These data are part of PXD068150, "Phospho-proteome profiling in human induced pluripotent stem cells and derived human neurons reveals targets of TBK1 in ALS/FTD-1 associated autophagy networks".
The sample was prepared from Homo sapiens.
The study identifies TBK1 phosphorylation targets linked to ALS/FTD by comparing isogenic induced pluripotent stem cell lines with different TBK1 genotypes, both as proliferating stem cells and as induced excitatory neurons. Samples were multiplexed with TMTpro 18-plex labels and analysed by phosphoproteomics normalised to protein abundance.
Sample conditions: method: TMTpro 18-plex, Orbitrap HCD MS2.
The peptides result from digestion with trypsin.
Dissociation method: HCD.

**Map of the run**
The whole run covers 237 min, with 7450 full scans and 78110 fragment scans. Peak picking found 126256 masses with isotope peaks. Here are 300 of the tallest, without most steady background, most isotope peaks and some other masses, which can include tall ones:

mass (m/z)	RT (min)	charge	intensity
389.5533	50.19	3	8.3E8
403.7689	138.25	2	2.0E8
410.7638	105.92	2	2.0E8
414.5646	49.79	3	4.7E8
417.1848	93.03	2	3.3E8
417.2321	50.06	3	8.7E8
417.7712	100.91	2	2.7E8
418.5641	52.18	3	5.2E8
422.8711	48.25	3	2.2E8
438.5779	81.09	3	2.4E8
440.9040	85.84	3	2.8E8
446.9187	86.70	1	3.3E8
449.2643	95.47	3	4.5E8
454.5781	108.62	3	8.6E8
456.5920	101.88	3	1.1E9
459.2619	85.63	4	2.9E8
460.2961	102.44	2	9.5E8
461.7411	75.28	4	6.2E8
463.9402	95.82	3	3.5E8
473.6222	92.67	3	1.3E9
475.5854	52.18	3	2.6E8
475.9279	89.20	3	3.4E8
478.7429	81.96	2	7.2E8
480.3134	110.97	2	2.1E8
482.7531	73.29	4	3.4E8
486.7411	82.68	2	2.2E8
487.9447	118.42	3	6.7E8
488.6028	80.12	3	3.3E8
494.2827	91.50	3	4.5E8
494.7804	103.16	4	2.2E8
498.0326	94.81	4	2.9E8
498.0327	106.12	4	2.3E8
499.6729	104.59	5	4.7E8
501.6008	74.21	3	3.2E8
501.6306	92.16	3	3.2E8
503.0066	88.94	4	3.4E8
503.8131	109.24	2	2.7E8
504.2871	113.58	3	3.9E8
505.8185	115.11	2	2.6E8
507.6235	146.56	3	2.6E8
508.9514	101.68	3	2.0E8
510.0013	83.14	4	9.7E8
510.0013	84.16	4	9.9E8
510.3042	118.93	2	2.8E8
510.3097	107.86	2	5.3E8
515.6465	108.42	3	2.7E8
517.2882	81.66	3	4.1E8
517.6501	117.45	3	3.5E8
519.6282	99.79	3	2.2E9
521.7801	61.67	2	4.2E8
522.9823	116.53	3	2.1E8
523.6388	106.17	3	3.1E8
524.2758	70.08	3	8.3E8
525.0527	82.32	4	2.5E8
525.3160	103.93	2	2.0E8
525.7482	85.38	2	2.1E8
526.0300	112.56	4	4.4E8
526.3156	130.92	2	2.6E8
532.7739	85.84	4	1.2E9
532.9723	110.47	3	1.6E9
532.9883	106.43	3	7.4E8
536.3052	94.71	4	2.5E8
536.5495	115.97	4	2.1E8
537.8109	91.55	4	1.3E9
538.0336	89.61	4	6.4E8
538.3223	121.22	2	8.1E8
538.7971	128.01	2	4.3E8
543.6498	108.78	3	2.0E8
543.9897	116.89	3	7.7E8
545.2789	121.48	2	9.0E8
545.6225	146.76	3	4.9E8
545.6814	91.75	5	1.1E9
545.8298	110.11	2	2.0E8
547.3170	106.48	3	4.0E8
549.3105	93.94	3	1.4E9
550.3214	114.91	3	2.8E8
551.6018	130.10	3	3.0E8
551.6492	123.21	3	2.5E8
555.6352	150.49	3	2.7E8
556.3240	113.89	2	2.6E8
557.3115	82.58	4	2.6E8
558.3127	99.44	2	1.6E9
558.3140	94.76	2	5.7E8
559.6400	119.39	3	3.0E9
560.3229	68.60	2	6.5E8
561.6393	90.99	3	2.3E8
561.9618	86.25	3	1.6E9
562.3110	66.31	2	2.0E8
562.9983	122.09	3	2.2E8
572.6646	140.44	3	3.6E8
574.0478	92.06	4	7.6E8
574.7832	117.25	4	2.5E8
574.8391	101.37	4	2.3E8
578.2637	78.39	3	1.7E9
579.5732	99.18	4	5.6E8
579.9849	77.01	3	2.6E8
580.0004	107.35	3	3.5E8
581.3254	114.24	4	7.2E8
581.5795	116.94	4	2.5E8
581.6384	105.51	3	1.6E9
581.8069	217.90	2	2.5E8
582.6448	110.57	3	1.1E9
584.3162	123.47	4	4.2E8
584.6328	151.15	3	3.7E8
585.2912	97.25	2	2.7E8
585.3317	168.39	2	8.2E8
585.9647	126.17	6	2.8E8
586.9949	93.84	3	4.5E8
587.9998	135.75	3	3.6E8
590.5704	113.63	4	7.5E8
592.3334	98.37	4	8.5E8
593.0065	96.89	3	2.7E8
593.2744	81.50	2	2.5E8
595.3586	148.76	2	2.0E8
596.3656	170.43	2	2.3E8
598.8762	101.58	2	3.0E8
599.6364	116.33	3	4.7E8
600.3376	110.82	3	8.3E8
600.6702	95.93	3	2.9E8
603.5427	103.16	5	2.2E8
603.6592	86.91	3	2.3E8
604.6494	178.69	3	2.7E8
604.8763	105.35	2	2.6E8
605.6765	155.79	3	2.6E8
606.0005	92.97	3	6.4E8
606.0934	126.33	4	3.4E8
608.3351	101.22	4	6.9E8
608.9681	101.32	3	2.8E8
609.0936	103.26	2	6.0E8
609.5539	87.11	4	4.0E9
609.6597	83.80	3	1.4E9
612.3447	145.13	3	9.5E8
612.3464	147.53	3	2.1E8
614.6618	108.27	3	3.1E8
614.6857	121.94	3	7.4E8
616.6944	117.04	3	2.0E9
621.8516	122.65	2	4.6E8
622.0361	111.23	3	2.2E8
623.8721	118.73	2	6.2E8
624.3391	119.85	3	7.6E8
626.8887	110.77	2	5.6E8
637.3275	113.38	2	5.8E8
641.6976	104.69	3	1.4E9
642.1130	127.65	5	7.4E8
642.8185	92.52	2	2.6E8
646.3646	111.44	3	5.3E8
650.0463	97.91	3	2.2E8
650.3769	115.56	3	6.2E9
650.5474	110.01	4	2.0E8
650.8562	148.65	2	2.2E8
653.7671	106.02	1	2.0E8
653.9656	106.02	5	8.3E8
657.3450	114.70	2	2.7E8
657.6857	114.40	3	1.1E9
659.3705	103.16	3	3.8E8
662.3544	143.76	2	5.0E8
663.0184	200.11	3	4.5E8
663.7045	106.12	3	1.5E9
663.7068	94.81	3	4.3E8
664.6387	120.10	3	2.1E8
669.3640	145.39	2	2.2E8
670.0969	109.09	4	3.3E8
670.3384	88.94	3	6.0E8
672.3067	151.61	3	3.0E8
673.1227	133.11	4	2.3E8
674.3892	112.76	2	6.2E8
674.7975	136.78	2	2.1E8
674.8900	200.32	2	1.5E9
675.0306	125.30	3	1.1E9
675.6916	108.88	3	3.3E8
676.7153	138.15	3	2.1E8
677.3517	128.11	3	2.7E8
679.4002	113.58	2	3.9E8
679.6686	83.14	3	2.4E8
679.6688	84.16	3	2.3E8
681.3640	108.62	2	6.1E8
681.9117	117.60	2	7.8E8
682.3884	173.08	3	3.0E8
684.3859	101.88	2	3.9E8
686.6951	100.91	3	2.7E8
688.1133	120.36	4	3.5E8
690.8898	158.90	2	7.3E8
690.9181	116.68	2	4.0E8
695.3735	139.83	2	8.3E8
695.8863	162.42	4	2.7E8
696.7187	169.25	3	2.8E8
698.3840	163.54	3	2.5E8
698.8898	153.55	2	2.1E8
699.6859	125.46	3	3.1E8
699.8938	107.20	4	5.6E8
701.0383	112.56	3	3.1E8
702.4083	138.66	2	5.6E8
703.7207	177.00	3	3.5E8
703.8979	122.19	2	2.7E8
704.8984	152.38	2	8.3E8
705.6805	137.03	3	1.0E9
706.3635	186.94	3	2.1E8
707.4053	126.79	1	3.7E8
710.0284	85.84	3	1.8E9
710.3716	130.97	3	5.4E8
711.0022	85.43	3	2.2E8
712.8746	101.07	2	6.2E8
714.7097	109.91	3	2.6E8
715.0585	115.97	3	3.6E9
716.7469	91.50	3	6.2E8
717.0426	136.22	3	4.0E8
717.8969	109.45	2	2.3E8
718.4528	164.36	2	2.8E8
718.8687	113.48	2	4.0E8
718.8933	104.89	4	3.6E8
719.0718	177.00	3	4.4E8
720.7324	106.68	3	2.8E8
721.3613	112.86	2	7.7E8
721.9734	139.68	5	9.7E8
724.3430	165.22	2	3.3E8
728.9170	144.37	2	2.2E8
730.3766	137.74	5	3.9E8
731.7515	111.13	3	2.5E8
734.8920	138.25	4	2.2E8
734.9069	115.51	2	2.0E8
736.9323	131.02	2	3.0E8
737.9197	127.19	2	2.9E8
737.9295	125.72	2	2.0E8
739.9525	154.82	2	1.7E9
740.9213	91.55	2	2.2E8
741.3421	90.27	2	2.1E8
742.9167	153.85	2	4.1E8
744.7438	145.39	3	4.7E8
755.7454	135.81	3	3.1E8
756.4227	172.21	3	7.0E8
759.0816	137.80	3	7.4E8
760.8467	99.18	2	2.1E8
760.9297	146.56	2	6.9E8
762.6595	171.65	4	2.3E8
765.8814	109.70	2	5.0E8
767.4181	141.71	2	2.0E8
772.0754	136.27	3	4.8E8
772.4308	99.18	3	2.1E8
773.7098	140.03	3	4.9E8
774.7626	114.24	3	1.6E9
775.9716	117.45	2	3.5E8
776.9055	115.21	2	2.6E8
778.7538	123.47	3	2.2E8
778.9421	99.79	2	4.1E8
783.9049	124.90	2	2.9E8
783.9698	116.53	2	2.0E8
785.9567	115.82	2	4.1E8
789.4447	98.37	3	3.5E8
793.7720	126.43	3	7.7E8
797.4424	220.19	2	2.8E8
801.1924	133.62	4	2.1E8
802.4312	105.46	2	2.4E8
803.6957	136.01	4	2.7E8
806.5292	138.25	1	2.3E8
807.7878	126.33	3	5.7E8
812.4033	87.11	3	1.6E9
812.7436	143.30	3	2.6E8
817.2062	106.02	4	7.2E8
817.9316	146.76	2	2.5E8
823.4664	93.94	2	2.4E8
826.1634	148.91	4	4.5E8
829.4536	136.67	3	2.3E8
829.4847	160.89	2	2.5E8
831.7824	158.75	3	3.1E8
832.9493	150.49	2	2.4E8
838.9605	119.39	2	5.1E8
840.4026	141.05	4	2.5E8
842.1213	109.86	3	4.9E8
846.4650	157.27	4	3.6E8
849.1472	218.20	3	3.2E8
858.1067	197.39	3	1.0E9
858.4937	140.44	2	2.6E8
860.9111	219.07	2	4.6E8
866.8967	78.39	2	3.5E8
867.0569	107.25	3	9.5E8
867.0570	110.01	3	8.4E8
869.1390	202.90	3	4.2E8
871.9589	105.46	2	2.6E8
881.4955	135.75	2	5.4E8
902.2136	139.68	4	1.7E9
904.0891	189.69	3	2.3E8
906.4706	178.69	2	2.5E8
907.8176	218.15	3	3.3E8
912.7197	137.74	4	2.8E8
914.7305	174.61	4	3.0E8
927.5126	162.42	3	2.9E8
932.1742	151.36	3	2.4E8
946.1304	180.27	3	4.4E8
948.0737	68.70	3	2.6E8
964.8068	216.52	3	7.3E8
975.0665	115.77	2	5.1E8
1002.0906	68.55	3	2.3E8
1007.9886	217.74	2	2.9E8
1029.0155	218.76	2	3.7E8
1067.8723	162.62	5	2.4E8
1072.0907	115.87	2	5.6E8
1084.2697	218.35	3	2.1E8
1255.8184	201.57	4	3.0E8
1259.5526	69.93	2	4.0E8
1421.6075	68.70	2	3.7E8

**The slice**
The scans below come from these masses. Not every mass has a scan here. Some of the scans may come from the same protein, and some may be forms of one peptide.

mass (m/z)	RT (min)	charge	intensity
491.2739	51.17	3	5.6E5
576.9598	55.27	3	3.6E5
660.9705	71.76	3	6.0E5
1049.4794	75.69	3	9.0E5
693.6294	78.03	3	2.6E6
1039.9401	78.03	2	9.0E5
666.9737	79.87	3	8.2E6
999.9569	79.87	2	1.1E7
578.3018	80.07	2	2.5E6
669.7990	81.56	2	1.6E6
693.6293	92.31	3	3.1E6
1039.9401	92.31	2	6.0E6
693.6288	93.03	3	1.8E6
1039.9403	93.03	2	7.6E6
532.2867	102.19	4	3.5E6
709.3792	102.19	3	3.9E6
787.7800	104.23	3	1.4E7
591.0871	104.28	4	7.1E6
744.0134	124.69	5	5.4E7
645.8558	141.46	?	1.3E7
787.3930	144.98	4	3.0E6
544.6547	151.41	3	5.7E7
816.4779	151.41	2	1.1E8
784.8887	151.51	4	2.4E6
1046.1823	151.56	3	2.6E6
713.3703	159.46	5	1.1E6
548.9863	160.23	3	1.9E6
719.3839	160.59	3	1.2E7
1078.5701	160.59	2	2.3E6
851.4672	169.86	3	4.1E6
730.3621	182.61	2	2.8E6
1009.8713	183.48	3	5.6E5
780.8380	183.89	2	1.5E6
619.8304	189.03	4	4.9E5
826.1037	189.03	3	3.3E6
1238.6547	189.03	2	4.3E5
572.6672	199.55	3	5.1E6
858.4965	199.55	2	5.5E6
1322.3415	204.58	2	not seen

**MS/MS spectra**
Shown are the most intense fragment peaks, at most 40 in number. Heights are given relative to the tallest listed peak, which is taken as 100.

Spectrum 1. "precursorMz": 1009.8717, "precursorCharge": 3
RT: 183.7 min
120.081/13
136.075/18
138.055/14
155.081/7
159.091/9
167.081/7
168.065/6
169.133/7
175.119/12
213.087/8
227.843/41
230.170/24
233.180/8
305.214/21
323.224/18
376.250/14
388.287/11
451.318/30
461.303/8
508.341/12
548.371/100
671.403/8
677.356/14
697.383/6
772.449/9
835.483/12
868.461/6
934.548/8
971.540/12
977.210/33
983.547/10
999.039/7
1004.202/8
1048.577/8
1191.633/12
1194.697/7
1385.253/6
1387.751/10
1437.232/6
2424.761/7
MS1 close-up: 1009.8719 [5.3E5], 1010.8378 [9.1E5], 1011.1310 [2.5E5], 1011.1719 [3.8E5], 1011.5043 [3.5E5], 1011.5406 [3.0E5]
Peak assignments: 451.318: y1+ | 548.371: y2+ | 835.483: y5+ | 934.548: y6+ | 1194.697: y8+ | 376.250: b1+ | 677.356: b3+ | 868.461: b10-H3PO4++ | 1191.633: b16-H3PO4++ | 977.210: prec-H3PO4+++ | 1004.202: prec-NH3+++ | 213.087: int DP | 120.081: immonium F | 159.091: immonium W | 305.214: tag ion
Hits:
1. (+304.21)-AWDS(+79.97)LNESNK(+304.21)FLVTADPK(+304.21): 0.60
2. (+304.21)-AWDSLNES(+79.97)NK(+304.21)FLVTADPK(+304.21): 0.30

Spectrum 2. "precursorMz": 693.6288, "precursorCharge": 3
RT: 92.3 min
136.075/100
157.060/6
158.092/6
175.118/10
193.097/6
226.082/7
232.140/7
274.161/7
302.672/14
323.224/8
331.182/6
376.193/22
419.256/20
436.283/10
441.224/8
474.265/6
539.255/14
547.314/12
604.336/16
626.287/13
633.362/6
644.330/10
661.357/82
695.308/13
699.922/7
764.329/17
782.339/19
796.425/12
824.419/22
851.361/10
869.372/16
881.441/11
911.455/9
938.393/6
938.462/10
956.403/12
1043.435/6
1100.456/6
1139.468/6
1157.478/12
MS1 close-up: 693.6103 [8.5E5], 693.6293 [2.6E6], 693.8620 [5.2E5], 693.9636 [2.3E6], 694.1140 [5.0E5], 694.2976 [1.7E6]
Peak assignments: 175.118: y1+ | 232.140: y2+ | 376.193: y4+ | 539.255: y5+ | 626.287: y6+ | 419.256: b1+ | 547.314: b2+ | 604.336: b3+ | 661.357: b4+ | 824.419: b5+ | 881.441: b6+ | 938.462: b7+ | 158.092: y1-NH3+ | 695.308: y7-H3PO4+ | 782.339: y8-H3PO4+ | 869.372: y9-H3PO4+ | 956.403: y10-H3PO4+ | 1043.435: y11-H3PO4+ | 1100.456: y12-H3PO4+ | 1157.478: y13-H3PO4+ | 644.330: b4-NH3+ | 633.362: a4+ | 796.425: a5+ | 136.075: immonium Y
Hits:
1. (+304.21)-NQGGYGGSSSSS(+79.97)SYGSGR: 0.85
2. (+304.21)-NQGGYGGSSSS(+79.97)SSYGSGR: 0.10

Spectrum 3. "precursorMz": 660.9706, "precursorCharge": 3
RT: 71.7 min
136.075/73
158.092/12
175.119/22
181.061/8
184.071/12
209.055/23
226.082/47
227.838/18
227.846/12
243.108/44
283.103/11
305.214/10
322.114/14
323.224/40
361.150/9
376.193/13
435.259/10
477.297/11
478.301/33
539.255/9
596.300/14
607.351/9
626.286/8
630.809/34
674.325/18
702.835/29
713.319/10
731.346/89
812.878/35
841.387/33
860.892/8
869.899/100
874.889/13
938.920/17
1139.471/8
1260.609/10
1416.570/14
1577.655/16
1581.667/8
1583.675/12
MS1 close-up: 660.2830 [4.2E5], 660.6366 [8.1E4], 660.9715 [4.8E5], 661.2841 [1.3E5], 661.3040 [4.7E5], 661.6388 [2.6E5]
Peak assignments: 175.119: y1+ | 376.193: y4+ | 539.255: y5+ | 626.286: y6+ | 713.319: y7+ | 158.092: y1-NH3+ | 1139.471: y13-H2O+ | 1416.570: y16-H2O+ | 136.075: immonium Y | 305.214: tag ion
Hits:
1. (+304.21)-NQGGYGGSSSS(-18.01)SSYGSGR: 0.10
2. (+304.21)-NQGGYGGSSS(-18.01)SSSYGSGR: 0.10
3. (+304.21)-NQGGYGGS(-18.01)SSSSSYGSGR: 0.10
4. (+304.21)-NQGGYGGSS(-18.01)SSSSYGSGR: 0.10

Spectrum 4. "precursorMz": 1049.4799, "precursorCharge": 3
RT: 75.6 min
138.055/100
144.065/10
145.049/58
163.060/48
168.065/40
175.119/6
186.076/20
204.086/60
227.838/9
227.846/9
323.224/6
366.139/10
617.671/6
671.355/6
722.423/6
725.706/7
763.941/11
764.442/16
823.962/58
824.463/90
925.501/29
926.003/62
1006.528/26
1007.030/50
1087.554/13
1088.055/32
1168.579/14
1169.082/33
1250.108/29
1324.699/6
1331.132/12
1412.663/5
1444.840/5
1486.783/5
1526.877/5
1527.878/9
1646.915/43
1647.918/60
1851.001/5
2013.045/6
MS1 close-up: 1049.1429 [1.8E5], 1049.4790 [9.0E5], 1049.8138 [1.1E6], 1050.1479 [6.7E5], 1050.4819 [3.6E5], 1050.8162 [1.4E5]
Peak assignments: nothing assigned
Hits: unidentified

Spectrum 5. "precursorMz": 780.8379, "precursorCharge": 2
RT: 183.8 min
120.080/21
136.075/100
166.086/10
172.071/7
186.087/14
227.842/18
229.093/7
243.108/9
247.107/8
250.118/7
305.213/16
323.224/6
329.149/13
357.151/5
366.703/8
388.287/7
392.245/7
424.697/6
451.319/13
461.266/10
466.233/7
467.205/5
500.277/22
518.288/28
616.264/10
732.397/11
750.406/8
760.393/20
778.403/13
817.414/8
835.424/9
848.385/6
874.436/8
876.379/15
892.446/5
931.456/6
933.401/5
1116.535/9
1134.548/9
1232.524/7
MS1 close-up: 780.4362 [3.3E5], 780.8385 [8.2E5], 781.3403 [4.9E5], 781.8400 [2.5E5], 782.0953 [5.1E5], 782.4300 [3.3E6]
Peak assignments: 166.086: y1+ | 329.149: y2+ | 392.245: b1+ | 616.264: b3+ | 876.379: b5+ | 933.401: b6+ | 1232.524: b10+ | 461.266: b2-H3PO4+ | 518.288: b3-H3PO4+ | 778.403: b5-H3PO4+ | 835.424: b6-H3PO4+ | 892.446: b7-H3PO4+ | 1134.548: b10-H3PO4+ | 848.385: a5+ | 172.071: int GGG | 186.087: int GQ | 229.093: int GGGG | 243.108: int GGQ | 120.080: immonium F | 136.075: immonium Y | 305.213: tag ion
Hits:
1. (+304.21)-SS(+79.97)GPYGGGGQYF: 0.98

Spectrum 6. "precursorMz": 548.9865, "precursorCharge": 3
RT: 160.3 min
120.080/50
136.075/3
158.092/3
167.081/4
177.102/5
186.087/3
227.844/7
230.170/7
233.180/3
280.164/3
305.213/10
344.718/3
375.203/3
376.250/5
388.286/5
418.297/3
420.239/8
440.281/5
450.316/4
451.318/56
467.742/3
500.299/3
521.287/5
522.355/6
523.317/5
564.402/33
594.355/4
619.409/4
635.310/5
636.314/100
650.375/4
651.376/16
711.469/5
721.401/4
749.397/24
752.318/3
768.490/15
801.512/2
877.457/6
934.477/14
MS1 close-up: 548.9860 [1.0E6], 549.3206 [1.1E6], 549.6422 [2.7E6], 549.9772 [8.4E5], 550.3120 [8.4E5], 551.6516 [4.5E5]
Peak assignments: 451.318: y1+ | 564.402: y2+ | 711.469: y3+ | 768.490: y4+ | 420.239: b1+ | 521.287: b2+ | 636.314: b3+ | 749.397: b4+ | 877.457: b5+ | 934.477: b6+ | 721.401: a4+ | 158.092: int QG-CO | 186.087: int QG | 120.080: immonium F | 305.213: tag ion
Hits:
1. (+304.21)-DTDIQGFLK(+304.21): 0.99

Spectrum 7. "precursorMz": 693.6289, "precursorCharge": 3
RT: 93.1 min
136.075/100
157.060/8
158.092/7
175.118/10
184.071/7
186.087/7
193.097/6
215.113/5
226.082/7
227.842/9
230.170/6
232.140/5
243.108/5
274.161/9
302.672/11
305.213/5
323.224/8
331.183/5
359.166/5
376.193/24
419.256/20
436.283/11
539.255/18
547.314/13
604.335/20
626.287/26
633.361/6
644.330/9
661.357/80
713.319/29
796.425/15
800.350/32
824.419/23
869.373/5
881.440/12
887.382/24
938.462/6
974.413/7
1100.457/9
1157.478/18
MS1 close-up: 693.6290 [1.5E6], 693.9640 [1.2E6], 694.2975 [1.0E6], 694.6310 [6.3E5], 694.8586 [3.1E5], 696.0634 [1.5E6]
The same precursor as scan 2. A modification may sit on another residue here, which would move the fragments between the two sites. Recurring here: scan 2's b5+, b6+, b7+, y1+, y2+, y4+, y5+ and y6+.
Peak assignments: 175.118: y1+ | 232.140: y2+ | 376.193: y4+ | 539.255: y5+ | 626.287: y6+ | 713.319: y7+ | 800.350: y8+ | 887.382: y9+ | 974.413: y10+ | 419.256: b1+ | 547.314: b2+ | 604.335: b3+ | 661.357: b4+ | 824.419: b5+ | 881.440: b6+ | 938.462: b7+ | 158.092: y1-NH3+ | 215.113: y2-NH3+ | 359.166: y4-NH3+ | 869.373: y9-H2O+ | 1100.457: y12-H3PO4+ | 1157.478: y13-H3PO4+ | 644.330: b4-NH3+ | 633.361: a4+ | 796.425: a5+ | 186.087: int QG | 243.108: int QGG | 136.075: immonium Y | 305.213: tag ion
Hits:
1. (+304.21)-NQGGYGGS(+79.97)SSSSSYGSGR: 0.90
2. (+304.21)-NQGGYGGSS(+79.97)SSSSYGSGR: 0.10

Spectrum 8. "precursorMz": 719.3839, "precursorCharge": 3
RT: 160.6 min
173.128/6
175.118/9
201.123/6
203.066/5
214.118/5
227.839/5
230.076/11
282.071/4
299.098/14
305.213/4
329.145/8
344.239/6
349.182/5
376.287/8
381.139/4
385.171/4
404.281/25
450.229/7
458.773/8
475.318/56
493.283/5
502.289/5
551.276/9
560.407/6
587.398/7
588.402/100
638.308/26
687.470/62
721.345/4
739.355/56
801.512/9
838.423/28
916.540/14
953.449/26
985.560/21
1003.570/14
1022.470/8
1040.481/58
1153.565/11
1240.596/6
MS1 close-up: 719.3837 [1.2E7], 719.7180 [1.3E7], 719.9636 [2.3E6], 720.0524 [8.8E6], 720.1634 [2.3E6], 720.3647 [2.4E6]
Peak assignments: 175.118: y1+ | 349.182: y3+ | 450.229: y4+ | 551.276: y5+ | 638.308: y6+ | 739.355: y7+ | 838.423: y8+ | 953.449: y9+ | 1040.481: y10+ | 1153.565: y11+ | 1240.596: y12+ | 404.281: b1+ | 475.318: b2+ | 588.402: b3+ | 687.470: b4+ | 801.512: b5+ | 916.540: b6+ | 1003.570: b7+ | 721.345: y7-H2O+ | 1022.470: y10-H2O+ | 985.560: b7-H2O+ | 376.287: a1+ | 560.407: a3+ | 173.128: int SL-CO | 201.123: int SL | 203.066: int DS | 214.118: int VN | 230.076: int ND | 329.145: int VND | 305.213: tag ion
Hits:
1. (+304.21)-VALVNDSLSDVTSTTSSR: 0.99

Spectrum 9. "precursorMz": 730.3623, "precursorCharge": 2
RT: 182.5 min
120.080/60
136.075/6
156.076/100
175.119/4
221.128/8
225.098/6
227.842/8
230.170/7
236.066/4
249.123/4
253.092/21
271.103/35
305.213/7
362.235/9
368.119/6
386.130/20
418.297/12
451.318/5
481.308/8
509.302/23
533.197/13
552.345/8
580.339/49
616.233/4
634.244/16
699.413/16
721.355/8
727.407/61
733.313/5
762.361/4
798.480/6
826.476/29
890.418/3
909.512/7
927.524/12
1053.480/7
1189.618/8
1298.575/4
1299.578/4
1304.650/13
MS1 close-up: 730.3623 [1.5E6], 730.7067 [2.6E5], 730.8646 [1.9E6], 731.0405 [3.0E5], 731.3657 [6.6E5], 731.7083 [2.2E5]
Peak assignments: 156.076: y1+ | 271.103: y2+ | 386.130: y3+ | 533.197: y4+ | 634.244: y5+ | 733.313: y6+ | 362.235: b1+ | 509.302: b2+ | 580.339: b3+ | 727.407: b4+ | 826.476: b5+ | 927.524: b6+ | 1189.618: b8+ | 1304.650: b9+ | 253.092: y2-H2O+ | 368.119: y3-H2O+ | 616.233: y5-H2O+ | 909.512: b6-H2O+ | 481.308: a2+ | 552.345: a3+ | 699.413: a4+ | 798.480: a5+ | 721.355: prec-H2O++ | 221.128: int TF-CO | 249.123: int TF | 120.080: immonium F | 305.213: tag ion
Hits:
1. (+304.21)-GFAFVTFDDH: 0.99

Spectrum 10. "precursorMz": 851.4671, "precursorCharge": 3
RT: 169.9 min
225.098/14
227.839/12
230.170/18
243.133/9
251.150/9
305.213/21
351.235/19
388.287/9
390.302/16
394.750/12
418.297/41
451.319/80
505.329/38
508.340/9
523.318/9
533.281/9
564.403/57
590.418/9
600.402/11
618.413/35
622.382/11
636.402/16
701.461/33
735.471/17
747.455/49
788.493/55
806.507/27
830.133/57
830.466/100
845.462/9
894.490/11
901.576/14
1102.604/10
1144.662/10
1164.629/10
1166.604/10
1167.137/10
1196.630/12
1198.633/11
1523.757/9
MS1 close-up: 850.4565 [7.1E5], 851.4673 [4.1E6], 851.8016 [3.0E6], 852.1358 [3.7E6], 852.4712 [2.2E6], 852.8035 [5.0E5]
Peak assignments: 451.319: y1+ | 564.403: y2+ | 701.461: y3+ | 351.235: y3++ | 788.493: y4+ | 394.750: y4++ | 901.576: y5+ | 1144.662: y7+ | 418.297: b1+ | 505.329: b2+ | 618.413: b3+ | 747.455: b4+ | 894.490: b5+ | 1166.604: b8+ | 1523.757: b11+ | 600.402: b3-H2O+ | 1102.604: b8-CH4SO+ | 390.302: a1+ | 590.418: a3+ | 830.133: prec-CH4SO+++ | 845.462: prec-H2O+++ | 225.098: int SH | 243.133: int IE | 251.150: int HL | 305.213: tag ion | 830.466: prec-CH4SO+++ isotope
Hits:
1. (+304.21)-ISIEM(+15.99)NGTLEDQLSHLK(+304.21): 0.99

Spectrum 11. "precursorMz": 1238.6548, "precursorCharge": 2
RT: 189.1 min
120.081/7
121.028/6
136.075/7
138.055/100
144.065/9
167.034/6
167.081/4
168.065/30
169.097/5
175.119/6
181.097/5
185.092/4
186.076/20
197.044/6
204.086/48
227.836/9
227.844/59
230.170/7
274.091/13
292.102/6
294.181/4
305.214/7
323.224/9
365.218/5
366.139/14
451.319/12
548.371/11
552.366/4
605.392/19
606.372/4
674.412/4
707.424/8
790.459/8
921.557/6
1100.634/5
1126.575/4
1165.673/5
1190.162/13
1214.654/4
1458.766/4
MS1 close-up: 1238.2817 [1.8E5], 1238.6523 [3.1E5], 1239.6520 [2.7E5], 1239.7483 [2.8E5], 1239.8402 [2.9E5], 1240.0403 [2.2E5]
Peak assignments: 451.319: y1+ | 605.392: y3+ | 606.372: b3+ | 707.424: b4+ | 921.557: b6+ | 1165.673: b8+ | 674.412: y4-H3PO4+ | 790.459: b5-H2O+ | 120.081: immonium F | 305.214: tag ion
Hits:
1. (+304.21)-STLTTLPFPGAEANS(+79.97)PGK(+304.21): 0.90

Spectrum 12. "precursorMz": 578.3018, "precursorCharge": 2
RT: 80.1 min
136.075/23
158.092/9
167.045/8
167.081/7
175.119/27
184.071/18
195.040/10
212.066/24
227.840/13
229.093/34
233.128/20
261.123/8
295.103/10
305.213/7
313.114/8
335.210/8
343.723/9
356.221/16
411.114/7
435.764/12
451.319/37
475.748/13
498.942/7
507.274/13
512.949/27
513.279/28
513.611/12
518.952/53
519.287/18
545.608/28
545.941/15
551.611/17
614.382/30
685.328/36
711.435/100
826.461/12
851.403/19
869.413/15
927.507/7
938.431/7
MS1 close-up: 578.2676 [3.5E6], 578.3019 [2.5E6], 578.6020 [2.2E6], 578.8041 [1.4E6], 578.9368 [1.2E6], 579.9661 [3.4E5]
Peak assignments: 451.319: y1+ | 614.382: y2+ | 711.435: y3+ | 826.461: y4+ | 927.507: y5+ | 229.093: b2+ | 212.066: b2-NH3+ | 313.114: b3-NH3+ | 136.075: immonium Y | 305.213: tag ion
Hits:
1. NNTDPYK(+304.21): 0.99

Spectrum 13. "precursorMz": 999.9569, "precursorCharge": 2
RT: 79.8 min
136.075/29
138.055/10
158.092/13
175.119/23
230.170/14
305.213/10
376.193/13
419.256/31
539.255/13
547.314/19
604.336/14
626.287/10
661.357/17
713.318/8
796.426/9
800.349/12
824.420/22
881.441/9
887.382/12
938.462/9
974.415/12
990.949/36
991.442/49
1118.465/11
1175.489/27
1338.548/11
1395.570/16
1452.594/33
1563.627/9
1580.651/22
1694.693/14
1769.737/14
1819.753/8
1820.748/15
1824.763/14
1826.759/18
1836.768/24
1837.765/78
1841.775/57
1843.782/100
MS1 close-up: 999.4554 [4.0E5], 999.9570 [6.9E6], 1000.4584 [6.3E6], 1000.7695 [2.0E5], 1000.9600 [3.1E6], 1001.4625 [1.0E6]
Against scan 2, the neutral mass is about 79.97 Da lighter. Recurring here: scan 2's b4+, b5+, b6+, b7+, y1+, y4+, y5+ and y6+.
Peak assignments: 175.119: y1+ | 376.193: y4+ | 539.255: y5+ | 626.287: y6+ | 713.318: y7+ | 800.349: y8+ | 887.382: y9+ | 974.415: y10+ | 1118.465: y12+ | 1175.489: y13+ | 1338.548: y14+ | 1395.570: y15+ | 1452.594: y16+ | 1580.651: y17+ | 419.256: b1+ | 547.314: b2+ | 604.336: b3+ | 661.357: b4+ | 824.420: b5+ | 881.441: b6+ | 938.462: b7+ | 158.092: y1-NH3+ | 1563.627: y17-NH3+ | 796.426: a5+ | 990.949: prec-H2O++ | 991.442: prec-NH3++ | 136.075: immonium Y | 305.213: tag ion
Hits:
1. (+304.21)-NQGGYGGSSSSSSYGSGR: 0.99

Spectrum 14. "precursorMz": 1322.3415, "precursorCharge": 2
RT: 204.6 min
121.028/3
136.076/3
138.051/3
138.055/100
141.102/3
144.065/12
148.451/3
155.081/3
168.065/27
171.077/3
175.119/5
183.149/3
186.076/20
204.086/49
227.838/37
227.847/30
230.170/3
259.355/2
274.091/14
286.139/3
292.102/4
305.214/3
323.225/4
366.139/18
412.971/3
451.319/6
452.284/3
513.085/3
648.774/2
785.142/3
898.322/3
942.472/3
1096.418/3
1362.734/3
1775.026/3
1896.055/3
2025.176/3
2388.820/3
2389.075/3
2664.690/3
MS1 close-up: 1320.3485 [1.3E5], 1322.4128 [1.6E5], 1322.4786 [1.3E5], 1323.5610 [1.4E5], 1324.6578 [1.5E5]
Peak assignments: nothing assigned
Hits: not identified

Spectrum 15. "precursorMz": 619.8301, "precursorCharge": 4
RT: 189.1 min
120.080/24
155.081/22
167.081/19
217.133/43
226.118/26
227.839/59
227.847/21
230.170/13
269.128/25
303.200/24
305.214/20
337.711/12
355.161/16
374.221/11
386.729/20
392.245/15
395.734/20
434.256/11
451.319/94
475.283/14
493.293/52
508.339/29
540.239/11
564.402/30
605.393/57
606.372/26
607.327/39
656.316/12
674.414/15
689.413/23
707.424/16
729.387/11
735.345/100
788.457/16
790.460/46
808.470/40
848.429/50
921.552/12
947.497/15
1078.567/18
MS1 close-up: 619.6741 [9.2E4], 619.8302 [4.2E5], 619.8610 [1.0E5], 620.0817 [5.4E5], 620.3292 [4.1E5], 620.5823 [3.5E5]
The same neutral mass as scan 11, at another charge and at about the same time. Shared peaks include that scan's b3+, b4+, b6+, y1+ and y3+.
Peak assignments: 451.319: y1+ | 508.339: y2+ | 605.393: y3+ | 303.200: y3++ | 656.316: y10++ | 392.245: b1+ | 493.293: b2+ | 606.372: b3+ | 707.424: b4+ | 808.470: b5+ | 921.552: b6+ | 674.414: y4-H3PO4+ | 337.711: y4-H3PO4++ | 788.457: y5-H3PO4+ | 607.327: y10-H3PO4++ | 729.387: y12-H3PO4++ | 475.283: b2-H2O+ | 689.413: b4-H2O+ | 790.460: b5-H2O+ | 155.081: int PG | 226.118: int PGA | 355.161: int PGAE | 540.239: int PGAEAN | 120.080: immonium F | 305.214: tag ion
Hits:
1. (+304.21)-STLTTLPFPGAEANS(+79.97)PGK(+304.21): 0.99

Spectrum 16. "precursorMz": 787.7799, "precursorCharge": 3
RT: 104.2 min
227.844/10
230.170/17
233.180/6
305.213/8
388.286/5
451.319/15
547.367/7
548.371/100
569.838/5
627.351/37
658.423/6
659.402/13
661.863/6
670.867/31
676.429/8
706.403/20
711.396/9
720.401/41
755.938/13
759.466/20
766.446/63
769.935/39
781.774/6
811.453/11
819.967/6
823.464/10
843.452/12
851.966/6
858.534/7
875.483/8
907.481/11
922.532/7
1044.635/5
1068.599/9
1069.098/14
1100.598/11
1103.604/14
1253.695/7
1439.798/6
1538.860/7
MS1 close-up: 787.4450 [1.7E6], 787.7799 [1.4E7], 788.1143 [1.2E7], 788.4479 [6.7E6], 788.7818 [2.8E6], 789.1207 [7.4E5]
Peak assignments: 451.319: y1+ | 548.371: y2+ | 676.429: y3+ | 823.464: y4+ | 922.532: y5+ | 569.838: b5++ | 1253.695: b6+ | 627.351: b6++ | 670.867: b7++ | 1439.798: b8+ | 720.401: b8++ | 1538.860: b9+ | 769.935: b9++ | 843.452: b10++ | 907.481: b11++ | 658.423: y3-H2O+ | 659.402: y3-NH3+ | 759.466: y4-CH4SO+ | 858.534: y5-CH4SO+ | 1044.635: y7-CH4SO+ | 661.863: b7-H2O++ | 711.396: b8-H2O++ | 766.446: prec-CH4SO+++ | 781.774: prec-H2O+++ | 305.213: tag ion
Hits:
1. (+304.21)-GK(+304.21)ENTDSVVM(+15.99)QPK(+304.21): 0.99

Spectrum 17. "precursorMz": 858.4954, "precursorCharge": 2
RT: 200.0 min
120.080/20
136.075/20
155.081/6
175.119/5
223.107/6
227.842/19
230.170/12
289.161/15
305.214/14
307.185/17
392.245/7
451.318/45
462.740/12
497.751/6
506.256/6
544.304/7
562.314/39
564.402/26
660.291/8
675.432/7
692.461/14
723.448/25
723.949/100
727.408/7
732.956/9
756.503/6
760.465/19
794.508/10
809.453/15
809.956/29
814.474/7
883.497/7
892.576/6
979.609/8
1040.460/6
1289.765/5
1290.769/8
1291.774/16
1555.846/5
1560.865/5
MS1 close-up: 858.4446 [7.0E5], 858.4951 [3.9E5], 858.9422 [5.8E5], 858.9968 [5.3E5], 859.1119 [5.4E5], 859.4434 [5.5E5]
Peak assignments: 175.119: y1+ | 289.161: y2+ | 727.408: y6+ | 305.214: tag ion
Hits:
1. (+304.21)-ELLITDLLPDNR: 0.75

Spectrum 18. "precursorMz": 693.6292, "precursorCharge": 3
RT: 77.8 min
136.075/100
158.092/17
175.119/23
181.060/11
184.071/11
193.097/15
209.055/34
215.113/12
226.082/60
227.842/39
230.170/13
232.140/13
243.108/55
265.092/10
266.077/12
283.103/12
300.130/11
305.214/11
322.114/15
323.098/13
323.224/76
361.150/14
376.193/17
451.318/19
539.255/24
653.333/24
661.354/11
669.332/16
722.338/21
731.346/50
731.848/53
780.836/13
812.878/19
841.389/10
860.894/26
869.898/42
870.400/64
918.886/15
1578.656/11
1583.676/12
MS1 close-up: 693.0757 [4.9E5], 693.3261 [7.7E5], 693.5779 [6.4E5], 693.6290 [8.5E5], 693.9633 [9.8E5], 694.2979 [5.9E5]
Peak assignments: 175.119: y1+ | 232.140: y2+ | 376.193: y4+ | 539.255: y5+ | 661.354: b4+ | 158.092: y1-NH3+ | 215.113: y2-NH3+ | 243.108: int QGG | 136.075: immonium Y | 305.214: tag ion
Hits:
1. (+304.21)-NQGGY(+79.97)GGSSSSSSYGSGR: 0.25
2. (+304.21)-NQGGYGGSSSSSS(+79.97)YGSGR: 0.20
3. (+304.21)-NQGGYGGSSSSS(+79.97)SYGSGR: 0.15
4. (+304.21)-NQGGYGGSSSS(+79.97)SSYGSGR: 0.10

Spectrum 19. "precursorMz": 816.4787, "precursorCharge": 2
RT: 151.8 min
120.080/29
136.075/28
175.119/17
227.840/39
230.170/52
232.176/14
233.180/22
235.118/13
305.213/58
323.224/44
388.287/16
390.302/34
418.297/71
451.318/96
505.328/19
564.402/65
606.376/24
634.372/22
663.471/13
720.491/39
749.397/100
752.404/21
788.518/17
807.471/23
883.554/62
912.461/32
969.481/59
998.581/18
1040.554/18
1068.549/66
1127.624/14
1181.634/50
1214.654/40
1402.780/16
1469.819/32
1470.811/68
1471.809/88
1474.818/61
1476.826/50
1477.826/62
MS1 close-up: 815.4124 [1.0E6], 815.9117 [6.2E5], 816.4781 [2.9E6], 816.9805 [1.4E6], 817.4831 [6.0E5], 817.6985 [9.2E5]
Peak assignments: 451.318: y1+ | 564.402: y2+ | 663.471: y3+ | 720.491: y4+ | 883.554: y5+ | 998.581: y6+ | 1127.624: y7+ | 1214.654: y8+ | 418.297: b1+ | 505.328: b2+ | 634.372: b3+ | 749.397: b4+ | 912.461: b5+ | 969.481: b6+ | 1068.549: b7+ | 1181.634: b8+ | 390.302: a1+ | 606.376: a3+ | 1040.554: a7+ | 807.471: prec-H2O++ | 136.075: immonium Y | 305.213: tag ion
Hits:
1. (+304.21)-LSEDYGVLK(+304.21): 0.99

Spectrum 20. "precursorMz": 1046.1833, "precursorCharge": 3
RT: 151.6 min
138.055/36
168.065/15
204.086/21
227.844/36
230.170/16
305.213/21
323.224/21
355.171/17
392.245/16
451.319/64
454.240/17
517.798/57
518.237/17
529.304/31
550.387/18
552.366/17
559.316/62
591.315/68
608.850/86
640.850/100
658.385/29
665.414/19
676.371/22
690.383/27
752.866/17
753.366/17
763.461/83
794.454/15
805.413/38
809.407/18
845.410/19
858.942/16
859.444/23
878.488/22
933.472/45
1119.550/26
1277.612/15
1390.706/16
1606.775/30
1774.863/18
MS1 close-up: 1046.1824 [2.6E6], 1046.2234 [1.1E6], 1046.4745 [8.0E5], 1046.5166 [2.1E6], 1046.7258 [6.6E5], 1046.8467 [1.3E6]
Peak assignments: 451.319: y1+ | 552.366: y2+ | 763.461: y4+ | 878.488: y5+ | 517.798: y6++ | 591.315: y7++ | 640.850: y8++ | 690.383: y9++ | 392.245: b1+ | 529.304: b2+ | 676.371: b3+ | 805.413: b4+ | 933.472: b5+ | 1119.550: b6+ | 1277.612: b8+ | 1390.706: b9+ | 1606.775: b11+ | 559.316: y7-CH4SO++ | 608.850: y8-CH4SO++ | 658.385: y9-CH4SO++ | 518.237: int VM(+15.99)RD | 305.213: tag ion
Hits:
1. (+304.21)-SHFEQWGTLTDC(+47.98)VVM(+15.99)RDPNTK(+304.21): 0.90

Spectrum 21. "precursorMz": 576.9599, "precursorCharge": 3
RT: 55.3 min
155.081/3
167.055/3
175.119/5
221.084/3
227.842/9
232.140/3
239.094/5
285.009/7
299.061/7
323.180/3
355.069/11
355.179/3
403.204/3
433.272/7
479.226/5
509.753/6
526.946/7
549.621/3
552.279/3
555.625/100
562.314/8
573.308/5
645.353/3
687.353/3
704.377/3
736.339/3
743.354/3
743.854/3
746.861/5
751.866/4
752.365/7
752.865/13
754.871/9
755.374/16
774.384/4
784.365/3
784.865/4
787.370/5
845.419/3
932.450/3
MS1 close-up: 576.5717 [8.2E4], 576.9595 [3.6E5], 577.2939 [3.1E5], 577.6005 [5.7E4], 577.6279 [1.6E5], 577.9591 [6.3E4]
Peak assignments: 175.119: y1+ | 232.140: y2+ | 704.377: y6+ | 433.272: b1+ | 562.314: b2+ | 687.353: y6-NH3+ | 774.384: y7-NH3+ | 845.419: y8-NH3+ | 932.450: y9-NH3+ | 645.353: b3-CH4SO+ | 555.625: prec-CH4SO+++
Hits:
1. (+304.21)-QEM(+15.99)ASASSSQR(+14.02)GR: 0.35

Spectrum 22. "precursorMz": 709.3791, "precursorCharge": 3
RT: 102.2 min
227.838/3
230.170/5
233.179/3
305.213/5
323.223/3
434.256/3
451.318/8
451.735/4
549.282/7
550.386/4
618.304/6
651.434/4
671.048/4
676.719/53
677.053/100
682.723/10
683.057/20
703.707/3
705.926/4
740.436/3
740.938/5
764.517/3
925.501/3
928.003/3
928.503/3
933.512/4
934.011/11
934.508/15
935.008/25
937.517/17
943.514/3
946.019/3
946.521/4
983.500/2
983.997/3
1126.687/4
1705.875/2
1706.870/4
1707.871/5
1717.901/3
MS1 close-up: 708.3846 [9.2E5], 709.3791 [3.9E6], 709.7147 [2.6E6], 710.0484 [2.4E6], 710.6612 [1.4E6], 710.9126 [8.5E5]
Peak assignments: 451.318: y1+ | 550.386: y2+ | 651.434: y3+ | 764.517: y4+ | 1126.687: y8+ | 705.926: y10++ | 434.256: b1+ | 549.282: b2+ | 740.436: y11-H3PO4++ | 618.304: b3-H3PO4+ | 451.735: b5-H3PO4++ | 676.719: prec-H3PO4+++ | 703.707: prec-NH3+++ | 305.213: tag ion | 677.053: prec-H3PO4+++ isotope
Hits:
1. (+304.21)-EDS(+79.97)QRPGAHLTVK(+304.21): 0.99

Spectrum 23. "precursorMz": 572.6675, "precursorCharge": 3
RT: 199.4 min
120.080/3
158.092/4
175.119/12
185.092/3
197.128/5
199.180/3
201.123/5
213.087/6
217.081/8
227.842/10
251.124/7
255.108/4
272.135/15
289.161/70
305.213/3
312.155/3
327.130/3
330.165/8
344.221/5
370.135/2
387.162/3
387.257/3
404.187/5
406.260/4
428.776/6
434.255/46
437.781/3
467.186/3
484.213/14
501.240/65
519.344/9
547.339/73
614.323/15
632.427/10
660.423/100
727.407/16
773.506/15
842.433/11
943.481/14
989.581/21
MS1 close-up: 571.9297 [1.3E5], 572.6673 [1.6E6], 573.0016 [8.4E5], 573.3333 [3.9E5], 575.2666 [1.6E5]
Peak assignments: 175.119: y1+ | 289.161: y2+ | 404.187: y3+ | 501.240: y4+ | 251.124: y4++ | 614.323: y5+ | 727.407: y6+ | 842.433: y7+ | 943.481: y8+ | 434.255: b1+ | 547.339: b2+ | 660.423: b3+ | 773.506: b4+ | 989.581: b6+ | 158.092: y1-NH3+ | 272.135: y2-NH3+ | 387.162: y3-NH3+ | 484.213: y4-NH3+ | 406.260: a1+ | 519.344: a2+ | 632.427: a3+ | 185.092: int PD-CO | 213.087: int PD | 217.081: int TD | 312.155: int ITD-H2O | 327.130: int PDN | 330.165: int ITD | 305.213: tag ion
Hits:
1. (+304.21)-ELLITDLLPDNR: 0.99

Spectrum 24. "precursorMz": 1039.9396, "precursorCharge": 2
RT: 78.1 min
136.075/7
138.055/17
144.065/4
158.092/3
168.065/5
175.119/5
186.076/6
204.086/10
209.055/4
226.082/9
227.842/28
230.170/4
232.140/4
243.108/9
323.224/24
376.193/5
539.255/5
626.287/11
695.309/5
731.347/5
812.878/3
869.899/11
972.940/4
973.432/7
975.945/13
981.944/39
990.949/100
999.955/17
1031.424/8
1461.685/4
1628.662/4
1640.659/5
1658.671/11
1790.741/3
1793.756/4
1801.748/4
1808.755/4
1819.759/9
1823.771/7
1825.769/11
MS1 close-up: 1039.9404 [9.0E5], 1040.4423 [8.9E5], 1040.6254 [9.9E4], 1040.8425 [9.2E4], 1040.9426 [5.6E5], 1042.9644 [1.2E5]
Same neutral mass as scan 2, in a different charge state, but 14 min earlier. Shared peaks include scan 2's y1+, y2+, y4+, y5+ and y6+.
Peak assignments: 175.119: y1+ | 232.140: y2+ | 376.193: y4+ | 539.255: y5+ | 626.287: y6+ | 158.092: y1-NH3+ | 695.309: y7-H3PO4+ | 990.949: prec-H3PO4++ | 1031.424: prec-NH3++ | 243.108: int QGG | 136.075: immonium Y
Hits:
1. (+304.21)-NQGGYGGSSSSS(+79.97)SYGSGR: 0.55
2. (+304.21)-NQGGYGGS(+79.97)SSSSSYGSGR: 0.05
3. (+304.21)-NQGGYGGSSSS(+79.97)SSYGSGR: 0.05
4. (+304.21)-NQGGYGGSS(+79.97)SSSSYGSGR: 0.05

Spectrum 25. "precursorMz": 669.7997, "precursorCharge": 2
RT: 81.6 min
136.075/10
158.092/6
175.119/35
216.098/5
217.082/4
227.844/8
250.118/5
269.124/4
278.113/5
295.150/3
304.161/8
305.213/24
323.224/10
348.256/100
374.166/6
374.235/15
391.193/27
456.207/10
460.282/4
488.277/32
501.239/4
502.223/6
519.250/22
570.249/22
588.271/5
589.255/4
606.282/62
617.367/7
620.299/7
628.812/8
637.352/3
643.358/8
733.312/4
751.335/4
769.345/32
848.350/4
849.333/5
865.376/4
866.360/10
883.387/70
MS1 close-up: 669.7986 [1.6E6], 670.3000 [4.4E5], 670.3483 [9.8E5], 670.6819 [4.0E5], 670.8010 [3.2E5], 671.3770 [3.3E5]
Peak assignments: 175.119: y1+ | 304.161: y2+ | 391.193: y3+ | 519.250: y4+ | 606.282: y5+ | 769.345: y6+ | 883.387: y7+ | 456.207: b1+ | 570.249: b2+ | 733.312: b3+ | 158.092: y1-NH3+ | 374.166: y3-NH3+ | 501.239: y4-H2O+ | 502.223: y4-NH3+ | 588.271: y5-H2O+ | 589.255: y5-NH3+ | 751.335: y6-H2O+ | 865.376: y7-H2O+ | 866.360: y7-NH3+ | 216.098: int SQ | 217.082: int SE | 250.118: int NY-CO | 278.113: int NY | 136.075: immonium Y | 305.213: tag ion
Hits:
1. (+304.21)-C(+47.98)NYSQSER: 0.90

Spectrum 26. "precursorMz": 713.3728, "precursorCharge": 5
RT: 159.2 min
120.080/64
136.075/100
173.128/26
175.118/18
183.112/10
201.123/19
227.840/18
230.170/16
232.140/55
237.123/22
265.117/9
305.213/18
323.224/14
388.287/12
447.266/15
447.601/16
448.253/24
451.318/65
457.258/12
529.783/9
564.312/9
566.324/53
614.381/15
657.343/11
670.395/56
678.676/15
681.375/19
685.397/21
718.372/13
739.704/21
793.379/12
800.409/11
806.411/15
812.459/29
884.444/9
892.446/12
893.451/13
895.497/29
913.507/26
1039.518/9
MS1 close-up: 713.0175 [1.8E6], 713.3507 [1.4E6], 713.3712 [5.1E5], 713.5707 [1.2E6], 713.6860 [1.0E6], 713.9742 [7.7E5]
Peak assignments: 175.118: y1+ | 232.140: y2+ | 670.395: y9++ | 447.266: y9+++ | 566.324: b3+ | 812.459: b5+ | 913.507: b6+ | 895.497: b6-H2O+ | 173.128: int VT-CO | 183.112: int VT-H2O | 201.123: int VT | 237.123: int TY-CO | 265.117: int TY | 120.080: immonium F | 136.075: immonium Y | 305.213: tag ion | 447.601: y9+++ isotope
Hits:
1. (+304.21)-GFGFVTYATVEEVDAAM(+15.99)N(+0.98)ARPHK(+304.21)VDGR: 0.35
2. (+304.21)-GFGFVTYATVEEVDAAM(+15.99)NARPHK(+304.21)VDGR isolated at M+1: 0.25

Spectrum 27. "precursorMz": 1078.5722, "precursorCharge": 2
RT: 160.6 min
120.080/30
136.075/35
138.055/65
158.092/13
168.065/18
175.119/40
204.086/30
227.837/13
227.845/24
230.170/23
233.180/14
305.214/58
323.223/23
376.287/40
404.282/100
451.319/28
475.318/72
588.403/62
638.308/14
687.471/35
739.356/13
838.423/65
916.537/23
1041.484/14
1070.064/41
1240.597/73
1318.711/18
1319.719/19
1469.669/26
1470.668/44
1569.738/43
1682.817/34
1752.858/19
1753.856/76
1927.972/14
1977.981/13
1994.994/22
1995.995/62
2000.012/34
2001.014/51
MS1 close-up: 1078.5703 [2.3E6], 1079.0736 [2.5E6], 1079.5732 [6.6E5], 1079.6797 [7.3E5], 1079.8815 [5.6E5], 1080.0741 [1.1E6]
The same neutral mass as scan 8, in a different charge state and at about the same time. Recurring here: that scan's b3+, b4+, b6+, y1+, y6+, y7+, y8+ and y12+.
Peak assignments: 175.119: y1+ | 638.308: y6+ | 739.356: y7+ | 838.423: y8+ | 1240.597: y12+ | 1469.669: y14+ | 1752.858: y17+ | 404.282: b1+ | 475.318: b2+ | 588.403: b3+ | 687.471: b4+ | 916.537: b6+ | 1318.711: b10+ | 158.092: y1-NH3+ | 376.287: a1+ | 1070.064: prec-NH3++ | 305.214: tag ion | 1319.719: b10+ isotope | 1470.668: y14+ isotope
Hits:
1. (+304.21)-VALVNDSLSDVTSTTSSR: 0.99

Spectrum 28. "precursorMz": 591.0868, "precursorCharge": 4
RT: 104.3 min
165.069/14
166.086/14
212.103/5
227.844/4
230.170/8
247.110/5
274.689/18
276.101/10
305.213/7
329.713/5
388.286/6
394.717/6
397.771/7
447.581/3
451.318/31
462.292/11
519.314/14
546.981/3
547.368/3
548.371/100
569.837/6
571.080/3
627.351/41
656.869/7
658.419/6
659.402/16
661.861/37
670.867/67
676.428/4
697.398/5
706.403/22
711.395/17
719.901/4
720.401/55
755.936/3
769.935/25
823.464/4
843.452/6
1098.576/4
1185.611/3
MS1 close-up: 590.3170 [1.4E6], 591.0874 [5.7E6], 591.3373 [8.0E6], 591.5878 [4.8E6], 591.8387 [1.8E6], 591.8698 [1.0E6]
Same neutral mass as scan 16, in a different charge state and at about the same time. Recurring here: scan 16's b7++, b8++, b9++, b10++, y1+, y2+, y3+ and y4+.
Peak assignments: 451.318: y1+ | 548.371: y2+ | 274.689: y2++ | 676.428: y3+ | 823.464: y4+ | 397.771: b2++ | 462.292: b3++ | 519.314: b4++ | 569.837: b5++ | 627.351: b6++ | 670.867: b7++ | 720.401: b8++ | 769.935: b9++ | 843.452: b10++ | 658.419: y3-H2O+ | 659.402: y3-NH3+ | 661.861: b7-H2O++ | 711.395: b8-H2O++ | 247.110: int VM(+15.99) | 276.101: int M(+15.99)Q | 305.213: tag ion
Hits:
1. (+304.21)-GK(+304.21)ENTDSVVM(+15.99)QPK(+304.21): 0.99

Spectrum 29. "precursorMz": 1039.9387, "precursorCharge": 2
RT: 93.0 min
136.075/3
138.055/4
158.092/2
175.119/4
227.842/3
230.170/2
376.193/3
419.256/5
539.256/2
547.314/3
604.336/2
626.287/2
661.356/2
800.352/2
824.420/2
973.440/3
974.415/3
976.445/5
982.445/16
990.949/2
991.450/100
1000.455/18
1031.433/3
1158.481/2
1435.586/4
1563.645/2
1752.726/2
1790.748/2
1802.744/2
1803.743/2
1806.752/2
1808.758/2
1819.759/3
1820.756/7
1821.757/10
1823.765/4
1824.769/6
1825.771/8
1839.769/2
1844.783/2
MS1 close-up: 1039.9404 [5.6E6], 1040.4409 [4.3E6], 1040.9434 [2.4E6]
The same neutral mass as scan 2, at another charge. A modification may sit on another residue here, which would move the fragments between the two sites. Recurring here: that scan's b2+, b3+, b4+, b5+, y1+, y4+, y5+ and y6+.
Peak assignments: 175.119: y1+ | 376.193: y4+ | 539.256: y5+ | 626.287: y6+ | 800.352: y8+ | 974.415: y10+ | 419.256: b1+ | 547.314: b2+ | 604.336: b3+ | 661.356: b4+ | 824.420: b5+ | 158.092: y1-NH3+ | 1435.586: b12-H2O+ | 990.949: prec-H3PO4++ | 1031.433: prec-NH3++ | 136.075: immonium Y
Hits:
1. (+304.21)-NQGGYGGS(+79.97)SSSSSYGSGR: 0.90

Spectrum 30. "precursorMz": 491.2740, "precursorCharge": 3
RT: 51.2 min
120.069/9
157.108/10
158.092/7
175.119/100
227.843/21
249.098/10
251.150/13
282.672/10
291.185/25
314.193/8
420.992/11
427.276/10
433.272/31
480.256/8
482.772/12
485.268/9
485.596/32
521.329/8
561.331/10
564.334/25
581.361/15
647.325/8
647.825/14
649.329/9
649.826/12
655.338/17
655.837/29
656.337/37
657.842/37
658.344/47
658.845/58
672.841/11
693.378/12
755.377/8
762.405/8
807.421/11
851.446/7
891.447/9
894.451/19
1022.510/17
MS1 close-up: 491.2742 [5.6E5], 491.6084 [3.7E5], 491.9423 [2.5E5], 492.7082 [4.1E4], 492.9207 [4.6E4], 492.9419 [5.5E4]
Peak assignments: 175.119: y1+ | 581.361: y4+ | 291.185: y4++ | 433.272: b1+ | 561.331: b2+ | 762.405: b4+ | 891.447: b5+ | 157.108: y1-H2O+ | 158.092: y1-NH3+ | 314.193: y2-NH3+ | 427.276: y3-NH3+ | 564.334: y4-NH3+ | 282.672: y4-NH3++ | 693.378: y5-NH3+ | 807.421: y6-NH3+ | 894.451: y7-NH3+ | 1022.510: y8-NH3+ | 485.268: prec-H2O+++ | 485.596: prec-NH3+++ | 251.150: int HL
Hits:
1. (+304.21)-QQSNEHLRR: 0.99

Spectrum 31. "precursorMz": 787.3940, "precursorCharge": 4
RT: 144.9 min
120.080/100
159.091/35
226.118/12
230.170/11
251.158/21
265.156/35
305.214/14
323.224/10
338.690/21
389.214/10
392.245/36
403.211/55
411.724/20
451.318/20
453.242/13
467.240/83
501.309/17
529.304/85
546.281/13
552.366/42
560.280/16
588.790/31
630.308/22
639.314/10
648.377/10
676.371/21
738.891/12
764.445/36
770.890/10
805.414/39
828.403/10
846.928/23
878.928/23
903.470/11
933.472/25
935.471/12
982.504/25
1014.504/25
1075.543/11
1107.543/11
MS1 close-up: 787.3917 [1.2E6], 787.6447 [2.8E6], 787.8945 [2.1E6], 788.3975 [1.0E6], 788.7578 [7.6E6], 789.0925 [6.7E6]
Compared with scan 20, this peptide measures about 10.02 Da heavier. The peaks in common include scan 20's b1+, b2+, b3+, b4+, b5+, y1+ and y2+.
Peak assignments: 451.318: y1+ | 552.366: y2+ | 764.445: y4+ | 770.890: y10++ | 828.403: y11++ | 878.928: y12++ | 935.471: y13++ | 1014.504: y15++ | 1107.543: y16++ | 392.245: b1+ | 529.304: b2+ | 265.156: b2++ | 676.371: b3+ | 338.690: b3++ | 805.414: b4+ | 403.211: b4++ | 933.472: b5+ | 467.240: b5++ | 560.280: b6++ | 588.790: b7++ | 639.314: b8++ | 738.891: y10-CH4SO++ | 846.928: y12-CH4SO++ | 903.470: y13-CH4SO++ | 982.504: y15-CH4SO++ | 1075.543: y16-CH4SO++ | 630.308: b8-H2O++ | 501.309: a2+ | 648.377: a3+ | 120.080: immonium F | 159.091: immonium W | 305.214: tag ion
Hits:
1. (+304.21)-SHFEQWGTLTDC(+57.02)VVM(+15.99)RDPN(+0.98)TK(+304.21): 0.98

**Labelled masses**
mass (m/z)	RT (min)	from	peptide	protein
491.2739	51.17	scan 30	(+304.21)-QQSNEHLRR	ACTN4
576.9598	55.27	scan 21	(+304.21)-QEM(+15.99)ASASSSQR(+14.02)GR (only a guess)	HNRNPA1 (or a close relative), if the peptide is right
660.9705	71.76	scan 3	(+304.21)-NQGGYGGSSSS(-18.01)SSYGSGR (only a guess)	HNRNPA1 (or a close relative), if the peptide is right
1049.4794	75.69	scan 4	unknown	-
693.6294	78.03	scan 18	(+304.21)-NQGGY(+79.97)GGSSSSSSYGSGR (only a guess)	HNRNPA1 (or a close relative), if the peptide is right
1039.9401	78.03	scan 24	(+304.21)-NQGGYGGSSSSS(+79.97)SYGSGR (uncertain)	HNRNPA1 (or a close relative), if the peptide is right
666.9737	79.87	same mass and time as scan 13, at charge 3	(+304.21)-NQGGYGGSSSSSSYGSGR	HNRNPA1 (or a close relative)
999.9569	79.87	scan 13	(+304.21)-NQGGYGGSSSSSSYGSGR	HNRNPA1 (or a close relative)
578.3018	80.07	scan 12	NNTDPYK(+304.21)	NUP93
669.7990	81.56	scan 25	(+304.21)-C(+47.98)NYSQSER	ZC3HAV1
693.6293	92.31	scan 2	(+304.21)-NQGGYGGSSSSS(+79.97)SYGSGR (site uncertain)	HNRNPA1 (or a close relative)
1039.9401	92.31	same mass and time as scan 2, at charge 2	(+304.21)-NQGGYGGSSSSS(+79.97)SYGSGR (site uncertain)	HNRNPA1 (or a close relative)
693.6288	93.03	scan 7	(+304.21)-NQGGYGGS(+79.97)SSSSSYGSGR (site uncertain)	HNRNPA1 (or a close relative)
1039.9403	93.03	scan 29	(+304.21)-NQGGYGGS(+79.97)SSSSSYGSGR	HNRNPA1 (or a close relative)
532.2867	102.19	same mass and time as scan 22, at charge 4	(+304.21)-EDS(+79.97)QRPGAHLTVK(+304.21)	HNRNPA1 (or a close relative)
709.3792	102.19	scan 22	(+304.21)-EDS(+79.97)QRPGAHLTVK(+304.21)	HNRNPA1 (or a close relative)
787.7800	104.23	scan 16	(+304.21)-GK(+304.21)ENTDSVVM(+15.99)QPK(+304.21)	CEBPZ
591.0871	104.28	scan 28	(+304.21)-GK(+304.21)ENTDSVVM(+15.99)QPK(+304.21)	CEBPZ
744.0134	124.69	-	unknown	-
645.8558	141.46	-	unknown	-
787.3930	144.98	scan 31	(+304.21)-SHFEQWGTLTDC(+57.02)VVM(+15.99)RDPN(+0.98)TK(+304.21)	HNRNPA1 (or a close relative)
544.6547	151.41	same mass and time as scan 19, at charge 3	(+304.21)-LSEDYGVLK(+304.21)	PRDX2
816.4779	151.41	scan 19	(+304.21)-LSEDYGVLK(+304.21)	PRDX2
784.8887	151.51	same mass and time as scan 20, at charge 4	(+304.21)-SHFEQWGTLTDC(+47.98)VVM(+15.99)RDPNTK(+304.21)	HNRNPA1 (or a close relative)
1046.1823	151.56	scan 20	(+304.21)-SHFEQWGTLTDC(+47.98)VVM(+15.99)RDPNTK(+304.21)	HNRNPA1 (or a close relative)
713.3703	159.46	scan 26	(+304.21)-GFGFVTYATVEEVDAAM(+15.99)N(+0.98)ARPHK(+304.21)VDGR (only a guess)	HNRNPA1 (or a close relative), if the peptide is right
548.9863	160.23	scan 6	(+304.21)-DTDIQGFLK(+304.21)	NUP93
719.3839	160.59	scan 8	(+304.21)-VALVNDSLSDVTSTTSSR	ZC3HAV1
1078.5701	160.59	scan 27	(+304.21)-VALVNDSLSDVTSTTSSR	ZC3HAV1
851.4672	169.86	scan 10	(+304.21)-ISIEM(+15.99)NGTLEDQLSHLK(+304.21)	ACTN4
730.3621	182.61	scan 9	(+304.21)-GFAFVTFDDH	HNRNPA1 (or a close relative)
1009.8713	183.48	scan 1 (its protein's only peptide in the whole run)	(+304.21)-AWDS(+79.97)LNESNK(+304.21)FLVTADPK(+304.21) (site uncertain)	PRUNE2 (rests on one peptide)
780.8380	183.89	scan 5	(+304.21)-SS(+79.97)GPYGGGGQYF	HNRNPA1 (or a close relative)
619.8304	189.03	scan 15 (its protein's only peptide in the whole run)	(+304.21)-STLTTLPFPGAEANS(+79.97)PGK(+304.21)	MACIR (rests on one peptide)
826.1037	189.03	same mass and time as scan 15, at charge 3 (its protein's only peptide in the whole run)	(+304.21)-STLTTLPFPGAEANS(+79.97)PGK(+304.21)	MACIR (rests on one peptide)
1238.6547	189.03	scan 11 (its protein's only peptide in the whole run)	(+304.21)-STLTTLPFPGAEANS(+79.97)PGK(+304.21)	MACIR (rests on one peptide)
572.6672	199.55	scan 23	(+304.21)-ELLITDLLPDNR	CEBPZ
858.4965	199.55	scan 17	(+304.21)-ELLITDLLPDNR (uncertain)	CEBPZ, if the peptide is right
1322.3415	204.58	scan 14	unknown	-

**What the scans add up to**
- Scans 2, 5, 7, 9, 13, 20, 22, 29 and 31: 5 peptides of Heterogeneous nuclear ribonucleoprotein A1 (HNRNPA1, P09651). These scans cover residues 32-52, 93-105, 147-156, 337-348 and 353-370 of its 372 residues. Each could also come from a close relative. Scans 3, 18, 21, 24 and 26 may belong here too.
- Scans 6 and 12: 2 peptides of Nuclear pore complex protein Nup93 (NUP93, Q8N1F7). These scans cover residues 95-103 and 381-387 of its 819 residues.
- Scans 8, 25 and 27: 2 peptides of Zinc finger CCCH-type antiviral protein 1 (ZC3HAV1, Q7Z2W4). These scans cover residues 96-103 and 486-503 of its 902 residues.
- Scans 10 and 30: 2 peptides of Alpha-actinin-4 (ACTN4, O43707). These scans cover residues 644-652 and 675-691 of its 911 residues.
- Scans 16, 23 and 28: 2 peptides of CCAAT/enhancer-binding protein zeta (CEBPZ, Q03701). These scans cover residues 291-302 and 769-781 of its 1054 residues. Scan 17 may belong here too.